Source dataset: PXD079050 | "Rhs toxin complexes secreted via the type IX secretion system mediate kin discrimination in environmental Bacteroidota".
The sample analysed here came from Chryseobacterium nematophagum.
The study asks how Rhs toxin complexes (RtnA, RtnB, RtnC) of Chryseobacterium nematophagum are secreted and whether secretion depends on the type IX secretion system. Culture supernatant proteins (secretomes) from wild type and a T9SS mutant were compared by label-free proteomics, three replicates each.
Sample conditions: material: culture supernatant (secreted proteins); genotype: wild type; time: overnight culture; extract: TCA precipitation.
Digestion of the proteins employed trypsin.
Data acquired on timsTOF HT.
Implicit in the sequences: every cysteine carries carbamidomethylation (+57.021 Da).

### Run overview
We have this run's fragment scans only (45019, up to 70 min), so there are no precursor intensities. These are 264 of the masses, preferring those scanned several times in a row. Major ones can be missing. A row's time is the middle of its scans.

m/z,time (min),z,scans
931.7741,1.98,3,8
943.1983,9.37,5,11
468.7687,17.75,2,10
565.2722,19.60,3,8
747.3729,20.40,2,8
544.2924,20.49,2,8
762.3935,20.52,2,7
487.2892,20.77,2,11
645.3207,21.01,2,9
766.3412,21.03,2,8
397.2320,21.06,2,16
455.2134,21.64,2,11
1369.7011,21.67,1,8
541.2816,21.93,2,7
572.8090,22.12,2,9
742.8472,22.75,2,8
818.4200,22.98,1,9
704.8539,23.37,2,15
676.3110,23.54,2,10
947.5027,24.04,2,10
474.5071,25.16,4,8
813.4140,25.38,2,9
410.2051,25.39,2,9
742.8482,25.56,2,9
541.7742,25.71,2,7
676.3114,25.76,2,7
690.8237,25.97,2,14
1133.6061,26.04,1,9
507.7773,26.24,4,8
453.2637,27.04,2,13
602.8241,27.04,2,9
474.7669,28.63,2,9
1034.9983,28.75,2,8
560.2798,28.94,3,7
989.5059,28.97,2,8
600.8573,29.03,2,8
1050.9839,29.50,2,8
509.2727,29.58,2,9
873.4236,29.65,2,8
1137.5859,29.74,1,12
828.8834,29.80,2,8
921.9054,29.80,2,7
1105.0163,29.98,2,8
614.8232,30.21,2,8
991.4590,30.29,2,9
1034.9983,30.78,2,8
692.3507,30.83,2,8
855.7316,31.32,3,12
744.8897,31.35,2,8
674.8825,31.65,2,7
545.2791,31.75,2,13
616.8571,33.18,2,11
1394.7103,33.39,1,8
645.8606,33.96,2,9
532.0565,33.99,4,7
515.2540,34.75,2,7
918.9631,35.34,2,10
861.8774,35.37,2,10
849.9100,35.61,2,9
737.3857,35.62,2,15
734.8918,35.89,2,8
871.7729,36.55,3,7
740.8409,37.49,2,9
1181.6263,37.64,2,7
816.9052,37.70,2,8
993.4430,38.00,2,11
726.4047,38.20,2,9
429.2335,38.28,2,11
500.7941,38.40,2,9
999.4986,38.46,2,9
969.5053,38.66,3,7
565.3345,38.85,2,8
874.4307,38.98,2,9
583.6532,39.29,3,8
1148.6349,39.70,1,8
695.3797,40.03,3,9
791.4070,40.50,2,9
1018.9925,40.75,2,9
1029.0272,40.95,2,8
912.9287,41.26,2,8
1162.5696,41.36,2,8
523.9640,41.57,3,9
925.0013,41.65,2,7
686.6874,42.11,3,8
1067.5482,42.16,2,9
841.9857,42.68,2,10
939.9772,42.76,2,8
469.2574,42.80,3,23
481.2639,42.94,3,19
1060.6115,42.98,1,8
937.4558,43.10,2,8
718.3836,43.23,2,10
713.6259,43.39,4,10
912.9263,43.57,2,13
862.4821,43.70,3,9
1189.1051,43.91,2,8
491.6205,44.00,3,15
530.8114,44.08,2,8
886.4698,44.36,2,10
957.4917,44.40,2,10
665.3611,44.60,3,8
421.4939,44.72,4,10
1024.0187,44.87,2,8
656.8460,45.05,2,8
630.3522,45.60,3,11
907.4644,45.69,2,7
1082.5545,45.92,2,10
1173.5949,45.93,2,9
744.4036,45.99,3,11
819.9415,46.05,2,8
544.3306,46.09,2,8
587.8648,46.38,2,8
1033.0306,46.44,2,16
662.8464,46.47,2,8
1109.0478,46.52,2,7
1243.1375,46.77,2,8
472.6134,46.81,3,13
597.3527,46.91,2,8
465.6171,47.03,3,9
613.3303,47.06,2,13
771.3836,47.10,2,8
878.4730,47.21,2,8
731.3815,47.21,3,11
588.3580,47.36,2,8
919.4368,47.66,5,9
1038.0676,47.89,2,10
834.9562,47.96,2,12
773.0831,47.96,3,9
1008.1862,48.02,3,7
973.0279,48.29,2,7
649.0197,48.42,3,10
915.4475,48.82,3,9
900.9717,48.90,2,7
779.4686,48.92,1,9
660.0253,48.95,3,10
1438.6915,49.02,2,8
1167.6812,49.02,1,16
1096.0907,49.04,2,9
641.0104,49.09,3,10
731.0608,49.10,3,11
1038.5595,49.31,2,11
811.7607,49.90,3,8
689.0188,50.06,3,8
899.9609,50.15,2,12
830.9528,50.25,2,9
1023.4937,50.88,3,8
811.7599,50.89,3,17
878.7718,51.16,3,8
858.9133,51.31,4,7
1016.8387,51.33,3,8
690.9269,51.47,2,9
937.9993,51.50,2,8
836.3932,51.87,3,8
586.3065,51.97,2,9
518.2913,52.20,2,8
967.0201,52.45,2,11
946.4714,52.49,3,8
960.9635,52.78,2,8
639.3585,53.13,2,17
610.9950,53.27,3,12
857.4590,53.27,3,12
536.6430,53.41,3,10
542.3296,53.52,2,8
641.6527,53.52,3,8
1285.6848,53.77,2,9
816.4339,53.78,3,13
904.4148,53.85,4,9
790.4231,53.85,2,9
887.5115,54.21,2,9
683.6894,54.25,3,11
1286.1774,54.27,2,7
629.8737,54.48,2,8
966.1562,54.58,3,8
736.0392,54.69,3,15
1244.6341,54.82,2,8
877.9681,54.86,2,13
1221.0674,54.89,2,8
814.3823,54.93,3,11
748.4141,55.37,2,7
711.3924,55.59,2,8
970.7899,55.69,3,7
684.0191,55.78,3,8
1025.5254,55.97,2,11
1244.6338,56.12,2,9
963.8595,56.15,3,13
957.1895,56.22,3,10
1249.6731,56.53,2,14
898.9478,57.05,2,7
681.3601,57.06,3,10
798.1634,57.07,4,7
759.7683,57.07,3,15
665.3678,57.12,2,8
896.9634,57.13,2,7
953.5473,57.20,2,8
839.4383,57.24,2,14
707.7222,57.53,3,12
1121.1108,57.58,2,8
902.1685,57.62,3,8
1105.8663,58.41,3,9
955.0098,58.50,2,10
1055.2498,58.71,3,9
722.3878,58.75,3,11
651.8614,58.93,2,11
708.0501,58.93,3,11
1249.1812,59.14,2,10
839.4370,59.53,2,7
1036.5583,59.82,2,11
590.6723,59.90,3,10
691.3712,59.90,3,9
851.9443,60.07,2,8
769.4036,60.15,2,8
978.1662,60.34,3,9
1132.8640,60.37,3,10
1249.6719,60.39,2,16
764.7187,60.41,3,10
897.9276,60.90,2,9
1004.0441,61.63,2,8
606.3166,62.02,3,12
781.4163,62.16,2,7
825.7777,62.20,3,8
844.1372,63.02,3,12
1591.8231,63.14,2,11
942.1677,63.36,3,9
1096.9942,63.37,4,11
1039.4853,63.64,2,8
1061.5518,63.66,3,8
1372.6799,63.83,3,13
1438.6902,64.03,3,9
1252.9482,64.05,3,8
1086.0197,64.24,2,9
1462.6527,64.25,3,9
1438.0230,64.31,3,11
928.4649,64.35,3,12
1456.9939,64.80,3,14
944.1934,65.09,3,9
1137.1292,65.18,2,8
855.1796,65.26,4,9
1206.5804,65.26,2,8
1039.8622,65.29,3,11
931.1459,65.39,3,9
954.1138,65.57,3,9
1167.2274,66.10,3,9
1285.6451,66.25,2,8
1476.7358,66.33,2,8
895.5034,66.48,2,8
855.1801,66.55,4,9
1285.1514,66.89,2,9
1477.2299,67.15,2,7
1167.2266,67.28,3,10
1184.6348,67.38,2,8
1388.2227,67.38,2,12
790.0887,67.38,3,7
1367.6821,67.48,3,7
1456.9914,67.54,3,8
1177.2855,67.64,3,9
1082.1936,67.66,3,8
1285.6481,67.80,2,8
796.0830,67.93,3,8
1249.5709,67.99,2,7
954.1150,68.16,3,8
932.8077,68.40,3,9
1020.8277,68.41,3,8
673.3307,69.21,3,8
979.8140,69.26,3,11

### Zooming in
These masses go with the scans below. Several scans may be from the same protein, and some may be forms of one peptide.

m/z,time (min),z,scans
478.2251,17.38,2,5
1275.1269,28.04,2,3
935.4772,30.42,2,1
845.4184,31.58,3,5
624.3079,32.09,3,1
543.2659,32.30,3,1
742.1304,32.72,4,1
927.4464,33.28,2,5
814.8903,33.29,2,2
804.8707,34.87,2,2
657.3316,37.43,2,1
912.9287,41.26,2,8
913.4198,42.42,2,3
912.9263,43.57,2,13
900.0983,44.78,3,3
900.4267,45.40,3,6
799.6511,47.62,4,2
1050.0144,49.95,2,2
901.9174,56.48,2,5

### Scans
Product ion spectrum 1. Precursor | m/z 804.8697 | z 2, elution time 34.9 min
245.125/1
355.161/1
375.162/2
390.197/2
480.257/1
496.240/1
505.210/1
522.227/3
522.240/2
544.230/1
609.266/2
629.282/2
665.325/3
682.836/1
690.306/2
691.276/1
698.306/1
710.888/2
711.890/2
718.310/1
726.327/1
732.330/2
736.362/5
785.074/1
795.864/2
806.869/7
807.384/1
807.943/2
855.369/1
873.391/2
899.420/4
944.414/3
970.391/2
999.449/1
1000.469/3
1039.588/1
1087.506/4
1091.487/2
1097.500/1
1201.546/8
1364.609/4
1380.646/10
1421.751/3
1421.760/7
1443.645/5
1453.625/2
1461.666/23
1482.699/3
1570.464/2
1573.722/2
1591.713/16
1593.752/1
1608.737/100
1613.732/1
What each peak is: 390.197 y3 +ENK, 665.325 y5 +FQ, 736.362 y6 +A, 899.420 y7 +Y, 1000.469 y8 +T, 1087.506 y9 +S, 1201.546 y10 +N, 1364.609 y11 +Y, 1461.666 y12 +P, 245.125 b2 +FP, 522.240 b4 +YN, 609.266 b5 +S, 944.414 b8 +TYA, 1091.487 b9 +F, 1443.645 y12-H2O, 505.210 b4-NH3, 855.369 b7-H2O, 795.864 parent-H2O²⁺, 1608.737 parent
Proposed sequence: FPYNSTYAFQENK
Est. probability: 0.99
Source protein: RHS repeat-associated core domain-containing protein (D1632_15395, A0A3M7L9P9)

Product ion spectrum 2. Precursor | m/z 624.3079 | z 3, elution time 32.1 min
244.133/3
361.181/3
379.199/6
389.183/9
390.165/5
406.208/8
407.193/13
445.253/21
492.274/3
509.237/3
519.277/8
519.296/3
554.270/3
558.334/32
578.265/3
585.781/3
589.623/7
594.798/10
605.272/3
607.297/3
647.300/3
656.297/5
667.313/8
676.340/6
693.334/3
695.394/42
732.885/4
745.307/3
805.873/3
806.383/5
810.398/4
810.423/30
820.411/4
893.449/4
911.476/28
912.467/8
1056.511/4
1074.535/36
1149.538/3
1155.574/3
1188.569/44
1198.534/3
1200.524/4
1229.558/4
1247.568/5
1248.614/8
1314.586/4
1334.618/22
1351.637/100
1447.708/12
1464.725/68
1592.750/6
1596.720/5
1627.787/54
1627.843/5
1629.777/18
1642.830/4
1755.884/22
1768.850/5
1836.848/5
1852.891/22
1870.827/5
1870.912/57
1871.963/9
What each peak is: no assignments
Proposed sequence: unassigned

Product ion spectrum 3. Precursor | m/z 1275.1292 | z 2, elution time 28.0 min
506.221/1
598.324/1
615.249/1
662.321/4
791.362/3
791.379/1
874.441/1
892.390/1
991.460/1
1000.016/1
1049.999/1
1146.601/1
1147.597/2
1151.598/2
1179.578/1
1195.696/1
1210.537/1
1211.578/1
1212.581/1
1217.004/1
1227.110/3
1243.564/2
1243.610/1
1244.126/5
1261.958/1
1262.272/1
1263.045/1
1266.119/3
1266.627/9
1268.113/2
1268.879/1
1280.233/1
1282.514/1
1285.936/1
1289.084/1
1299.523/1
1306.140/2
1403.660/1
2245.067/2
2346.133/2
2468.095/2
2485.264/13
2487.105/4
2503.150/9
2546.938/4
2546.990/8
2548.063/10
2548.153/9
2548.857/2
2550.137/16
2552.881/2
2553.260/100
What each peak is: 892.390 y8, 991.460 y9 +V, 1403.660 y13, 662.321 b6, 791.362 b7 +E, 1146.601 b10 +NIK, 2245.067 b20, 2346.133 b21 +T, 598.324 b6-CH4SO, 1049.999 b19-NH3²⁺, 1266.119 parent-H2O²⁺, 1266.627 parent-NH3²⁺
Proposed sequence: TM[Oxidation]DKAVENIKPESVVENTNETGK
Est. probability: 0.90
Source protein: RHS repeat-associated core domain-containing protein (D1632_15395, A0A3M7L9P9)

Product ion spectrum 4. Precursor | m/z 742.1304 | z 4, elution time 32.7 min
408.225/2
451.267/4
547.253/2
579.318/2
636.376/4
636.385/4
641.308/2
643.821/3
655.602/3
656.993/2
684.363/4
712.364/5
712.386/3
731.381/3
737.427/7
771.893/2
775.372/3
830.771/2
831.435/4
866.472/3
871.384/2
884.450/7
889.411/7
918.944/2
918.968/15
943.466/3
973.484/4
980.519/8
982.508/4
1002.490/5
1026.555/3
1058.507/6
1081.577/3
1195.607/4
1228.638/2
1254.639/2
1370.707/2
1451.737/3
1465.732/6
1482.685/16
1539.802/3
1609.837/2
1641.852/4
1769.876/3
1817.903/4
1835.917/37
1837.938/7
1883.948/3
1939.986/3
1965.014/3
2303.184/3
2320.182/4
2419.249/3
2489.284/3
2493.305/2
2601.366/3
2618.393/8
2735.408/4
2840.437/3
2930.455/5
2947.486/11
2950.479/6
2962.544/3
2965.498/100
What each peak is: 451.267 y3 +IYR, 636.385 y5 +GK, 737.427 y6 +T, 866.472 y7 +E, 980.519 y8 +N, 1081.577 y9 +T, 1195.607 y10 +N, 712.364 y12²⁺ +VE, 1609.837 y14 +SV, 1835.917 y16 +PE, 982.508 y17²⁺ +K, 2320.182 y20 +ENI, 2419.249 y21 +V, 830.771 y22³⁺ +A, 2618.393 y23 +K, 547.253 b5, 775.372 b7 +VE, 889.411 b8 +N, 1002.490 b9 +I, 771.893 b14²⁺, 1641.852 b15 +V, 1817.903 y16-H2O, 2303.184 y20-NH3, 2601.366 y23-NH3, 2965.498 parent
Proposed sequence: TMDKAVENIKPESVVENTNETGKIYR
Est. probability: 0.99
Source protein: RHS repeat-associated core domain-containing protein (D1632_15395, A0A3M7L9P9)

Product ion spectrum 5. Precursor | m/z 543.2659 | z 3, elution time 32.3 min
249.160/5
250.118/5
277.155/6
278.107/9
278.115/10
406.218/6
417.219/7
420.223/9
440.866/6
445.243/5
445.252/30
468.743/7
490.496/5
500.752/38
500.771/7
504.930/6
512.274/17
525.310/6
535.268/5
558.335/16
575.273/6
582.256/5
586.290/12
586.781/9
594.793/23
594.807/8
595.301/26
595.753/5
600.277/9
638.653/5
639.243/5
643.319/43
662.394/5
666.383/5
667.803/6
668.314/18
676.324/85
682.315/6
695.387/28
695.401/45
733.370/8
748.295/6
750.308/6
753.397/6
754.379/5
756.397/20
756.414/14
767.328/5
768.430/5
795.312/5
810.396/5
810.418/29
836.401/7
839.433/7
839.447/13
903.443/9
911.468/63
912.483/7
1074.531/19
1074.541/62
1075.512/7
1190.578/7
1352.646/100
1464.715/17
What each peak is: 445.252 y4, 558.335 y5 +L, 695.401 y6 +H, 810.418 y7 +D, 911.468 y8 +T, 1074.531 y9 +Y, 594.793 y10²⁺ +N, 676.324 y11²⁺ +Y, 1464.715 y12 +I, 277.155 b2 +YI, 667.803 y11-NH3²⁺, 249.160 a2
Proposed sequence: YIYNYTDHLGNVR
Est. probability: 0.99
Source protein: RHS repeat-associated core domain-containing protein (D1632_15395, A0A3M7L9P9)

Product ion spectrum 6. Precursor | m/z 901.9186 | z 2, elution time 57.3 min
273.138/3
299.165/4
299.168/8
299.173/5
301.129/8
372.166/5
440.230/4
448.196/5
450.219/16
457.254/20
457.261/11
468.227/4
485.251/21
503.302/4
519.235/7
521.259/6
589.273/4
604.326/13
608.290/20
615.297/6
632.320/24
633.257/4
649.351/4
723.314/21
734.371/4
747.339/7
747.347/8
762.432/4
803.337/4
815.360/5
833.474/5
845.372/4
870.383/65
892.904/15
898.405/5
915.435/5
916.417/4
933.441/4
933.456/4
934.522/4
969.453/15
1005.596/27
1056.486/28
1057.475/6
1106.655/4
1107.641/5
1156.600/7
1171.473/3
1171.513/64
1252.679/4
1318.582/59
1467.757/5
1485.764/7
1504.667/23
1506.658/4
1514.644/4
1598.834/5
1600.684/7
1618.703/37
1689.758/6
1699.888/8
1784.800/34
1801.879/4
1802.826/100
What each peak is: 450.219 y4, 521.259 y5 +A, 608.290 y6 +S, 723.314 y7 +D, 870.383 y8 +F, 969.453 y9 +V, 1056.486 y10 +S, 1171.513 y11 +D, 1318.582 y12 +F, 1504.667 y13 +W, 1618.703 y14 +N, 845.372 y15²⁺ +A, 299.173 b3 +IAN, 485.251 b4 +W, 632.320 b5 +F, 747.347 b6 +D, 933.441 b8 +SV, 1600.684 y14-H2O, 468.227 b4-NH3, 615.297 b5-NH3, 915.435 b8-H2O, 916.417 b8-NH3, 457.254 a4, 604.326 a5, 892.904 parent-H2O²⁺, 1802.826 parent, 301.129 int. NW, 372.166 int. ANW, 448.196 int. NWF, 519.235 int. ANWF
Proposed sequence: IANWFDSVFDSASESK
Est. probability: 0.99
Source protein: RHS repeat-associated core domain-containing protein (D1632_15395, A0A3M7L9P9)
Another precursor seems to contribute: SIYQPNKPIDISELTPGTYILTIK, charge 3, m/z 902.17; its peaks: 1005.596 y9, 1156.600 b10, 1485.764 b13, 1598.834 b14, 1699.888 b15

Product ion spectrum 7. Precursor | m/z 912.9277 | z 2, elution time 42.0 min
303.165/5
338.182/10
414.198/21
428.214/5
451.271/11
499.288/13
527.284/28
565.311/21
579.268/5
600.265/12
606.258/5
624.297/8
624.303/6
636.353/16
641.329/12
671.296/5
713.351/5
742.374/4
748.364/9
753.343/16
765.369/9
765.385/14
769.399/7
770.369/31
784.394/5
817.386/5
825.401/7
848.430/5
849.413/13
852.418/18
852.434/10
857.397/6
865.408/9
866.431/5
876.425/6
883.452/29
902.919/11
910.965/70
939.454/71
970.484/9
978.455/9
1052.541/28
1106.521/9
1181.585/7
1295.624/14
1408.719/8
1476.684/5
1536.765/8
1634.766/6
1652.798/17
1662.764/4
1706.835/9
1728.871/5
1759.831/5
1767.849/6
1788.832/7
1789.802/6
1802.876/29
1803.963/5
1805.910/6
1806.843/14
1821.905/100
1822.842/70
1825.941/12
What each peak is: 748.364 y6, 849.413 y7 +T, 978.455 y8 +E, 1106.521 y9 +Q, 1476.684 y12 +QEL, 606.258 b5
Proposed sequence: YQGQELQETGFYSFK
Est. probability: 0.90
Source protein: RHS repeat-associated core domain-containing protein (D1632_15395, A0A3M7L9P9)

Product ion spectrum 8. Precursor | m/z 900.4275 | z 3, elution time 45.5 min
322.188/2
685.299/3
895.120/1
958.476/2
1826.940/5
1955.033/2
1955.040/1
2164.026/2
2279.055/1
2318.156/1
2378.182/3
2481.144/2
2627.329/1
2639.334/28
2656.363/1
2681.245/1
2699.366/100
What each peak is: 2164.026 y18, 2279.055 y19 +D, 2481.144 y21 +TT
Proposed sequence: FATTDPLSEKFPYNSTYAFQ[Deamidated]ENK
Est. probability: 0.20
Runners-up: FATTDPLSEKFPYNSTYAFQEN[Deamidated]K (confidence 0.15); FATTDPLSEKFPYN[Deamidated]STYAFQENK (confidence 0.15)
Source protein: RHS repeat-associated core domain-containing protein (D1632_15395, A0A3M7L9P9), if the peptide is right

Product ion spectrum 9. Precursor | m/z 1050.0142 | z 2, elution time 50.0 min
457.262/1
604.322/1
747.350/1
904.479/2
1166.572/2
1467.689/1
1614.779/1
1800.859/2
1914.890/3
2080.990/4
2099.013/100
Compared with scan 6, this peptide measures about 296.19 Da heavier. Shared peaks include that scan's b6. Moved by the same mass: that scan's y6 to 904.479 (y9 here), y8 to 1166.572 (y11 here), y11 to 1467.689 (y14 here), y12 to 1614.779 (y15 here), y13 to 1800.859 (y16 here).
What each peak is: 904.479 y9, 1166.572 y11 +FD, 1467.689 y14 +DSV, 1614.779 y15 +F, 1800.859 y16 +W, 1914.890 y17 +N, 747.350 b6, 2099.013 parent
Proposed sequence: IANWFDSVFDSASESKAPK
Est. probability: 0.90
Source protein: RHS repeat-associated core domain-containing protein (D1632_15395, A0A3M7L9P9)

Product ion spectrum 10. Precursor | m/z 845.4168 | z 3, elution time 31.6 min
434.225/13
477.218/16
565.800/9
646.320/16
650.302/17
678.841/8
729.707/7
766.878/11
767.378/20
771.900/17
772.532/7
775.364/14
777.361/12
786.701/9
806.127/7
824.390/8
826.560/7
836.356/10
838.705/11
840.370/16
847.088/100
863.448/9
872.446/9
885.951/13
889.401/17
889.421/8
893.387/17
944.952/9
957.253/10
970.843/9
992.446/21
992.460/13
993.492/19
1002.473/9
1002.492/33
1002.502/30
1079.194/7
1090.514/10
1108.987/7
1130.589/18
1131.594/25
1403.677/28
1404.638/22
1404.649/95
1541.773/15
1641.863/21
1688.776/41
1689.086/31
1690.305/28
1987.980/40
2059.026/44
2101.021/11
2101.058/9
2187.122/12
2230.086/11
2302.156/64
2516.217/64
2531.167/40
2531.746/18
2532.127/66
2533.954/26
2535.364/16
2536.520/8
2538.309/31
Relative to scan 4, this peptide measures about 431.26 Da lighter. Recurring here: that scan's b7, b8, b9, b14²⁺ and b15. Shifted by that mass, divided by the ion's charge: that scan's y9 to 650.302 (y6 here), y16 to 1404.649 (y13 here), y17²⁺ to 766.878 (y14²⁺ here), y21 to 1987.980 (y18 here), y23 to 2187.122 (y20 here).
What each peak is: 434.225 y4, 650.302 y6 +TN[Deamidated], 893.387 y8 +EN, 992.460 y9 +V, 1404.649 y13, 766.878 y14²⁺ +K, 944.952 y17²⁺ +ENI, 1987.980 y18 +V, 2059.026 y19 +A, 2187.122 y20 +K, 729.707 y20³⁺, 2302.156 y21 +D, 646.320 b6, 775.364 b7 +E, 889.401 b8 +N, 1002.492 b9 +I, 1130.589 b10 +K, 565.800 b10²⁺, 678.841 b12²⁺ +PE, 771.900 b14²⁺ +SV, 1641.863 b15 +V, 885.951 b16²⁺ +E, 993.492 b18²⁺ +NT, 2101.021 b19 +N[Deamidated], 2230.086 b20 +E, 767.378 y14²⁺ isotope
Proposed sequence: TMDKAVENIKPESVVENTN[Deamidated]ETGK
Est. probability: 0.98
Source protein: RHS repeat-associated core domain-containing protein (D1632_15395, A0A3M7L9P9)

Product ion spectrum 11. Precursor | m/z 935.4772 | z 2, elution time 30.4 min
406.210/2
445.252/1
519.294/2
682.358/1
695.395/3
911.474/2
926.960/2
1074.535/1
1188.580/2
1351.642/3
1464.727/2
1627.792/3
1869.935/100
Relative to scan 5, the neutral mass is about 242.16 Da heavier. Recurring here: scan 5's y4, y6, y8, y9 and y12.
What each peak is: 445.252 y4, 695.395 y6 +HL, 911.474 y8 +TD, 1074.535 y9 +Y, 1188.580 y10 +N, 1351.642 y11 +Y, 1464.727 y12 +I, 1627.792 y13 +Y, 406.210 b3 +NKY, 519.294 b4 +I, 682.358 b5 +Y, 926.960 parent-NH3²⁺, 1869.935 parent
Proposed sequence: NKYIYNYTDHLGNVR
Est. probability: 0.99
Source protein: RHS repeat-associated core domain-containing protein (D1632_15395, A0A3M7L9P9)

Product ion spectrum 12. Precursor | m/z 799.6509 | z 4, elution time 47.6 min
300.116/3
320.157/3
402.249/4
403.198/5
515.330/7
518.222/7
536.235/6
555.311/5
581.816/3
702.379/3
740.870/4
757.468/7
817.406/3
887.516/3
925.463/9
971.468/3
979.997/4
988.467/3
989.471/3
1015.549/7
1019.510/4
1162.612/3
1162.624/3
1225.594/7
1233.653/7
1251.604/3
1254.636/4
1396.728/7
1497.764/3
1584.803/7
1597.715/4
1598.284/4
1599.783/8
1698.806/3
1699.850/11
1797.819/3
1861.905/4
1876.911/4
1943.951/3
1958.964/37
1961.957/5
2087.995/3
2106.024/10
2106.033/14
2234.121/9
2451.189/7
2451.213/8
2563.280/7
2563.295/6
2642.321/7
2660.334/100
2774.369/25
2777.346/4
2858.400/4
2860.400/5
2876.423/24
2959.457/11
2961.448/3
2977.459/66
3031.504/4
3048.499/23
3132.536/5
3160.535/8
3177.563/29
What each peak is: 402.249 y4, 515.330 y5 +L, 757.468 y7 +NK, 1015.549 y9 +Q[Deamidated]E, 1162.624 y10 +F, 581.816 y10²⁺, 1233.653 y11 +A, 1396.728 y12 +Y, 1497.764 y13 +T, 1584.803 y14 +S, 1861.905 y16 +YN, 1958.964 y17 +P, 2106.033 y18 +F, 2234.121 y19 +K, 1225.594 y21²⁺ +SE, 817.406 y21³⁺, 2563.280 y22 +L, 2660.334 y23 +P, 2876.423 y25 +TD, 2977.459 y26 +T, 3048.499 y27 +A, 320.157 b3 +FAT, 536.235 b5 +TD, 1698.806 b15, 740.870 y13-NH3²⁺, 971.468 y17-NH3²⁺, 2642.321 y23-H2O, 2858.400 y25-H2O, 2959.457 y26-H2O, 403.198 b4-H2O, 518.222 b5-H2O, 1598.284 parent²⁺, 555.311 int. PLSEK, 702.379 int. PLSEKF
Proposed sequence: FATTDPLSEKFPYNSTYAFQ[Deamidated]ENKLGLGR
Est. probability: 0.95
Source protein: RHS repeat-associated core domain-containing protein (D1632_15395, A0A3M7L9P9)

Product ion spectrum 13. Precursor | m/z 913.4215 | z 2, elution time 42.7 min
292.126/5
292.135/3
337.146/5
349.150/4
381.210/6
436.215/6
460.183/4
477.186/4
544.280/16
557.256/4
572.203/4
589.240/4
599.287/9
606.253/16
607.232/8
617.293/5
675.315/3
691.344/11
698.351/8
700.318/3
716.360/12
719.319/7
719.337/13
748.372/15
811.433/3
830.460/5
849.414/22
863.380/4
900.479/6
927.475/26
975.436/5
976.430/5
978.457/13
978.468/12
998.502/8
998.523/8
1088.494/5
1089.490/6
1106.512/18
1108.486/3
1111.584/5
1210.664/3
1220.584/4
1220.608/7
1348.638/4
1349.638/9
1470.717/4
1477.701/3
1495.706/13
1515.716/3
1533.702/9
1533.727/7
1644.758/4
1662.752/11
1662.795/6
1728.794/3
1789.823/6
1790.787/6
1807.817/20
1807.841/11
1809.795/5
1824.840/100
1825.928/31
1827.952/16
What each peak is: 381.210 y3 +SFK, 544.280 y4 +Y, 691.344 y5 +F, 748.372 y6 +G, 849.414 y7 +T, 978.457 y8 +E, 1106.512 y9 +Q, 1348.638 y11 +EL, 1533.727 y13 +GQ, 292.126 b2 +YQ, 349.150 b3 +G, 606.253 b5 +QE, 719.337 b6 +L, 976.430 b8 +QE, 1088.494 y9-H2O, 1089.490 y9-NH3, 1515.716 y13-H2O, 1644.758 y14-NH3, 460.183 b4-NH3, 1824.840 parent, 1349.638 y11 isotope
Proposed sequence: YQGQELQETGFYSFK at M+1
Est. probability: 0.90
Source protein: RHS repeat-associated core domain-containing protein (D1632_15395, A0A3M7L9P9)

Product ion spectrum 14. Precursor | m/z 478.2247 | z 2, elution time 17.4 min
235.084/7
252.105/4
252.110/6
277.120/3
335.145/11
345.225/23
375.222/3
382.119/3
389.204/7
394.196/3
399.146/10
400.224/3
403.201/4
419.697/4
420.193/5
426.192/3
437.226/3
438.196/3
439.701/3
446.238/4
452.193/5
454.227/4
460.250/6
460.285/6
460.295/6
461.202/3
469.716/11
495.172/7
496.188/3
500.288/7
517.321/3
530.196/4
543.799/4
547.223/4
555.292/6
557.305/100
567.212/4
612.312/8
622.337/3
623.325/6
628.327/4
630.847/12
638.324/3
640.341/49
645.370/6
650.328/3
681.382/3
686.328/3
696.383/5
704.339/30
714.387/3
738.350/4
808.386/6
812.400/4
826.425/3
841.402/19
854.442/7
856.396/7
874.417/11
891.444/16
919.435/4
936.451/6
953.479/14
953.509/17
What each peak is: 345.225 y3 +IGR, 460.250 y4 +D, 557.305 y5 +P, 704.339 y6 +M[Oxidation], 841.402 y7 +H, 252.110 b2 +NH, 399.146 b3 +M[Oxidation], 640.341 y6-CH4SO, 686.328 y6-H2O, 235.084 b2-NH3, 335.145 b3-CH4SO, 382.119 b3-NH3, 547.223 b5-CH4SO, 469.716 parent-NH3²⁺
Proposed sequence: NHM[Oxidation]PDIGR
Est. probability: 0.99
Source protein: RHS repeat-associated core domain-containing protein (D1632_15395, A0A3M7L9P9)

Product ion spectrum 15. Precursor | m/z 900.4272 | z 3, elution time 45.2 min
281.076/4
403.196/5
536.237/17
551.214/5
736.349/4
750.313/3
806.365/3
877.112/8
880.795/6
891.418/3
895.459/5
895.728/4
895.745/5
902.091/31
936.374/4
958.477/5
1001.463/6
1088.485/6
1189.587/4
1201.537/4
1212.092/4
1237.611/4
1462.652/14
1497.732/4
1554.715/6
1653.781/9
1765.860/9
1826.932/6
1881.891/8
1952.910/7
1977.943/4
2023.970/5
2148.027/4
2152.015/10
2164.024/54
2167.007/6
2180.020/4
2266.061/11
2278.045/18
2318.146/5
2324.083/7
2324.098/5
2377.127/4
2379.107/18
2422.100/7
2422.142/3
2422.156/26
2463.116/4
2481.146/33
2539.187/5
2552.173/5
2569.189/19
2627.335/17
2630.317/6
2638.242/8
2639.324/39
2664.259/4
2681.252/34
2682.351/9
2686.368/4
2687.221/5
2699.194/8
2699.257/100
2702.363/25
What each peak is: 1001.463 y8, 1088.485 y9 +S, 1462.652 y12 +PYN, 2164.024 y18, 2481.146 y21 +TTD, 2552.173 y22 +A, 536.237 b5, 1237.611 b11, 1497.732 b13 +PY, 2463.116 y21-H2O, 403.196 b4-H2O, 891.418 b16-H2O²⁺, 2422.100 b21-NH3, 2699.257 parent
Proposed sequence: FATTDPLSEKFPYNSTYAFQ[Deamidated]ENK
Est. probability: 0.40
Runners-up: FATTDPLSEKFPYNSTYAFQEN[Deamidated]K (confidence 0.30)
Source protein: RHS repeat-associated core domain-containing protein (D1632_15395, A0A3M7L9P9), if the peptide is right

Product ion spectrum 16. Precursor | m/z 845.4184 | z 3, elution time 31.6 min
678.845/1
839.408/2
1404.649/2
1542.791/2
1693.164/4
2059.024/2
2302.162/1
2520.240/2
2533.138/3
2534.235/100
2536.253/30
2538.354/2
What each peak is: 1404.649 y13, 2059.024 y19, 2302.162 y21 +DK, 678.845 b12²⁺, 1542.791 b14 +SV, 839.408 parent-H2O³⁺, 2534.235 parent
Proposed sequence: TMDKAVENIKPESVVENTN[Deamidated]ETGK
Est. probability: 0.25
Runners-up: TMDKAVENIKPESVVEN[Deamidated]TNETGK (confidence 0.25)
Source protein: RHS repeat-associated core domain-containing protein (D1632_15395, A0A3M7L9P9), if the peptide is right

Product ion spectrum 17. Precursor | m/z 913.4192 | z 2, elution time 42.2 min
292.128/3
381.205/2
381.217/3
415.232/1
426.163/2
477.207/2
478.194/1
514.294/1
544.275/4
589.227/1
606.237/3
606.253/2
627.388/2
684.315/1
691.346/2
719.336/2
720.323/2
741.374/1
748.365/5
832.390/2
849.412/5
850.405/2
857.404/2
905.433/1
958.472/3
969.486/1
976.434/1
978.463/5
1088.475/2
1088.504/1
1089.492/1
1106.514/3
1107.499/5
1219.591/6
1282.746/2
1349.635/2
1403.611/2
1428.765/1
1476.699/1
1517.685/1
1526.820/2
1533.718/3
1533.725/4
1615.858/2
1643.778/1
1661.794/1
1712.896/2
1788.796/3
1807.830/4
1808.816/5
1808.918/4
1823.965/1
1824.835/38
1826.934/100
What each peak is: 381.217 y3 +SFK, 544.275 y4 +Y, 691.346 y5 +F, 748.365 y6 +G, 849.412 y7 +T, 978.463 y8 +E, 1106.514 y9 +Q, 1219.591 y10 +L, 1476.699 y12 +QE, 1533.725 y13 +G, 1661.794 y14 +Q, 292.128 b2 +YQ, 477.207 b4 +GQ, 606.253 b5 +E, 719.336 b6 +L, 976.434 b8 +QE, 832.390 y7-NH3, 1088.504 y9-H2O, 1089.492 y9-NH3, 1643.778 y14-H2O, 589.227 b5-NH3, 1824.835 parent
Proposed sequence: YQGQELQETGFYSFK at M+1
Est. probability: 0.90
Source protein: RHS repeat-associated core domain-containing protein (D1632_15395, A0A3M7L9P9)

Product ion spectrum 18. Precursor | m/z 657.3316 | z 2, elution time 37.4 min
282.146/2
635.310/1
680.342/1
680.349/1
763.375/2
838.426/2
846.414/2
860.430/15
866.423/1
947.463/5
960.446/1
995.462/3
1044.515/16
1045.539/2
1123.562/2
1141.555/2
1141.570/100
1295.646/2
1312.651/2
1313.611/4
What each peak is: 763.375 y6, 860.430 y7 +P, 947.463 y8 +S, 1044.515 y9 +P, 1141.570 y10 +P, 1123.562 y10-H2O, 282.146 int. PPS
Proposed sequence: ATPPSPPGFWEK
Est. probability: 0.90
Source protein: RHS repeat-associated core domain-containing protein (D1632_15395, A0A3M7L9P9)

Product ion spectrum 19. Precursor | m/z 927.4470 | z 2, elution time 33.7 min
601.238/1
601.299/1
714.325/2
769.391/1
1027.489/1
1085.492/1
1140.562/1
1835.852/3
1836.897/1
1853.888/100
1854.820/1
What each peak is: 601.299 y4, 769.391 y6 +PA, 1027.489 y9 +SGN, 1140.562 y10 +L, 601.238 b5, 714.325 b6 +I, 1085.492 b10, 1853.888 parent
Proposed sequence: HQ[Deamidated]GYNILSGNPAYQYK
Est. probability: 0.60
Runners-up: HQGYN[Deamidated]ILSGNPAYQYK (confidence 0.25)
Source protein: RHS repeat-associated core domain-containing protein (D1632_15395, A0A3M7L9P9)

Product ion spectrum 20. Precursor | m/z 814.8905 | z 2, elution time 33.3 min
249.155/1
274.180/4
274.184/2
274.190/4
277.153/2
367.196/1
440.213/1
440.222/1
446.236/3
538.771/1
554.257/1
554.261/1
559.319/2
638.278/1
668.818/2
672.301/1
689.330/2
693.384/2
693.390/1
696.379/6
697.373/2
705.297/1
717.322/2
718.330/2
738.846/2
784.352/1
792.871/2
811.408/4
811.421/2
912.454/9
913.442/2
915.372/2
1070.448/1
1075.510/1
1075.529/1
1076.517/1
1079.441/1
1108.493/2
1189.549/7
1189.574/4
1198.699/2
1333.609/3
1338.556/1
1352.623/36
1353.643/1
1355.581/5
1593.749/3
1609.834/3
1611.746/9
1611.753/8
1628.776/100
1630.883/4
Against scan 5, the neutral mass is about 0.99 Da heavier. Shared peaks include that scan's b2. Moved by the same mass: that scan's y4 to 446.236, y5 to 559.319, y6 to 696.379, y7 to 811.408, y8 to 912.454.
What each peak is: 274.190 y2 +VR, 446.236 y4 +GN[Deamidated], 559.319 y5 +L, 696.379 y6 +H, 811.408 y7 +D, 912.454 y8 +T, 1075.510 y9 +Y, 1189.549 y10 +N, 1352.623 y11 +Y, 277.153 b2 +YI, 440.222 b3 +Y, 554.261 b4 +N, 717.322 b5 +Y, 1070.448 b8 +TDH, 1355.581 b11 +LGN[Deamidated], 915.372 b7-H2O, 1338.556 b11-NH3, 249.155 a2, 689.330 a5, 1628.776 parent, 1076.517 y9 isotope
Proposed sequence: YIYNYTDHLGN[Deamidated]VR
Est. probability: 0.99
Source protein: RHS repeat-associated core domain-containing protein (D1632_15395, A0A3M7L9P9)

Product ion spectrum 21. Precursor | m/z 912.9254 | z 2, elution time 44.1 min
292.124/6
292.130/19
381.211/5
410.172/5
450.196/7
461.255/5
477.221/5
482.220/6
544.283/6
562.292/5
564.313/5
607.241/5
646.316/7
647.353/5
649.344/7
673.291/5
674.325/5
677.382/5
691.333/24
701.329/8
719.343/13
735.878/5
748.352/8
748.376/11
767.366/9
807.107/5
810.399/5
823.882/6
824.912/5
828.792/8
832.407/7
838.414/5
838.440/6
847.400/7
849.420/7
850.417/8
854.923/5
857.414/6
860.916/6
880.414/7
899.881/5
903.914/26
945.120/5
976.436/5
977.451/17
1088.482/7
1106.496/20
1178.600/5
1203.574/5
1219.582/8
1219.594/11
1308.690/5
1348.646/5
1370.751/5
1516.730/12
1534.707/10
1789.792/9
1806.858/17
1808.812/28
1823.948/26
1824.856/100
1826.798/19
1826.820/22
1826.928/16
What each peak is: 381.211 y3 +SFK, 544.283 y4 +Y, 691.333 y5 +F, 748.376 y6 +G, 849.420 y7 +T, 1106.496 y9 +QE, 1219.594 y10 +L, 1348.646 y11 +E, 767.366 y13²⁺ +GQ, 292.130 b2 +YQ, 719.343 b6, 847.400 b7 +Q, 976.436 b8 +E, 674.325 y5-NH3, 701.329 b6-H2O, 903.914 parent-H2O²⁺, 1824.856 parent
Proposed sequence: YQGQELQETGFYSFK
Est. probability: 0.99
Source protein: RHS repeat-associated core domain-containing protein (D1632_15395, A0A3M7L9P9)

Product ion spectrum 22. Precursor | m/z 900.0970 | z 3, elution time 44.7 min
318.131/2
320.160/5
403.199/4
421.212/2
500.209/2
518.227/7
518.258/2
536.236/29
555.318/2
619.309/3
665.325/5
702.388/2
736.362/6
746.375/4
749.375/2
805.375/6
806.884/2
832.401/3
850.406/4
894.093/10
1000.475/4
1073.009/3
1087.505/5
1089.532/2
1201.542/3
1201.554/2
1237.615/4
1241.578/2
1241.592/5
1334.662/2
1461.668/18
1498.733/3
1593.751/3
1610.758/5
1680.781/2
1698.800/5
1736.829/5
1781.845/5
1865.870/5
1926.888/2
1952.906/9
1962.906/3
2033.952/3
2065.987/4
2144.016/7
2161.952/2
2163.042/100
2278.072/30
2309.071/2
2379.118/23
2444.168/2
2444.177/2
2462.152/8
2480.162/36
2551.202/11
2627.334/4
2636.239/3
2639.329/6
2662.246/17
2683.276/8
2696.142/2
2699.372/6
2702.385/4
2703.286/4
Relative to scan 1, this peptide measures about 1089.54 Da heavier. The peaks in common include scan 1's y5, y6, y8, y9, y10 and y12. Shifted by that mass: that scan's b2 to 1334.662 (b12 here), b5 to 1698.800 (b15 here), b8 to 2033.952 (b18 here).
What each peak is: 518.258 y4, 665.325 y5 +F, 736.362 y6 +A, 1000.475 y8 +TY, 1087.505 y9 +S, 1201.554 y10 +N, 1461.668 y12 +PY, 1736.829 y14 +KF, 1865.870 y15 +E, 1952.906 y16 +S, 2065.987 y17 +L, 2163.042 y18 +P, 2278.072 y19 +D, 2379.118 y20 +T, 2480.162 y21 +T, 2551.202 y22 +A, 320.160 b3 +FAT, 421.212 b4 +T, 536.236 b5 +D, 746.375 b7 +PL, 1237.615 b11, 619.309 b11²⁺, 1334.662 b12 +P, 749.375 b13²⁺ +Y, 1698.800 b15 +NS, 1962.906 b17 +TY, 2033.952 b18 +A, 2309.071 b20 +FQ, 1073.009 y18-H2O²⁺, 2462.152 y21-H2O, 403.199 b4-H2O, 518.227 b5-H2O, 1593.751 b14-H2O, 1680.781 b15-H2O, 1781.845 b16-H2O, 894.093 parent-H2O³⁺, 318.131 int. TTD, 555.318 int. PLSEK, 702.388 int. PLSEKF
Proposed sequence: FATTDPLSEKFPYNSTYAFQENK
Est. probability: 0.99
Source protein: RHS repeat-associated core domain-containing protein (D1632_15395, A0A3M7L9P9)

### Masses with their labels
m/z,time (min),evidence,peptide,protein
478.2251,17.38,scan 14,NHM[Oxidation]PDIGR,RHS repeat-associated core domain-containing protein (A0A3M7L9P9)
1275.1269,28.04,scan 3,TM[Oxidation]DKAVENIKPESVVENTNETGK,RHS repeat-associated core domain-containing protein (A0A3M7L9P9)
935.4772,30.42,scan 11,NKYIYNYTDHLGNVR,RHS repeat-associated core domain-containing protein (A0A3M7L9P9)
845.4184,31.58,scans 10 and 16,TMDKAVENIKPESVVENTN[Deamidated]ETGK,RHS repeat-associated core domain-containing protein (A0A3M7L9P9)
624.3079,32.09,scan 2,no label,-
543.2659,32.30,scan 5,YIYNYTDHLGNVR,RHS repeat-associated core domain-containing protein (A0A3M7L9P9)
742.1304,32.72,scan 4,TMDKAVENIKPESVVENTNETGKIYR,RHS repeat-associated core domain-containing protein (A0A3M7L9P9)
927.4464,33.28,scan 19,HQ[Deamidated]GYNILSGNPAYQYK (site uncertain),RHS repeat-associated core domain-containing protein (A0A3M7L9P9)
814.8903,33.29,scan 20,YIYNYTDHLGN[Deamidated]VR,RHS repeat-associated core domain-containing protein (A0A3M7L9P9)
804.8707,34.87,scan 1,FPYNSTYAFQENK,RHS repeat-associated core domain-containing protein (A0A3M7L9P9)
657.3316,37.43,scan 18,ATPPSPPGFWEK,RHS repeat-associated core domain-containing protein (A0A3M7L9P9)
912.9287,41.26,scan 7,YQGQELQETGFYSFK,RHS repeat-associated core domain-containing protein (A0A3M7L9P9)
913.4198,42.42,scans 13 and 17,YQGQELQETGFYSFK at M+1,RHS repeat-associated core domain-containing protein (A0A3M7L9P9)
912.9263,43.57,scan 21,YQGQELQETGFYSFK,RHS repeat-associated core domain-containing protein (A0A3M7L9P9)
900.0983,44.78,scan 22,FATTDPLSEKFPYNSTYAFQENK,RHS repeat-associated core domain-containing protein (A0A3M7L9P9)
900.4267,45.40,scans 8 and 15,FATTDPLSEKFPYNSTYAFQ[Deamidated]ENK (only a guess),"RHS repeat-associated core domain-containing protein (A0A3M7L9P9), if the peptide is right"
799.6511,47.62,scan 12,FATTDPLSEKFPYNSTYAFQ[Deamidated]ENKLGLGR,RHS repeat-associated core domain-containing protein (A0A3M7L9P9)
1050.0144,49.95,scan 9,IANWFDSVFDSASESKAPK,RHS repeat-associated core domain-containing protein (A0A3M7L9P9)
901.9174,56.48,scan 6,IANWFDSVFDSASESK,RHS repeat-associated core domain-containing protein (A0A3M7L9P9)

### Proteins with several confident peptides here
- Scans 1, 3, 4, 5, 6, 7, 9, 10, 11, 12, 13, 14, 17, 18, 19, 20, 21 and 22: 13 peptides of RHS repeat-associated core domain-containing protein (D1632_15395, A0A3M7L9P9). These scans cover residues 795-809, 834-864, 867-902 and 947-1003 of its 1097 residues. Scans 8, 15 and 16 may belong here too.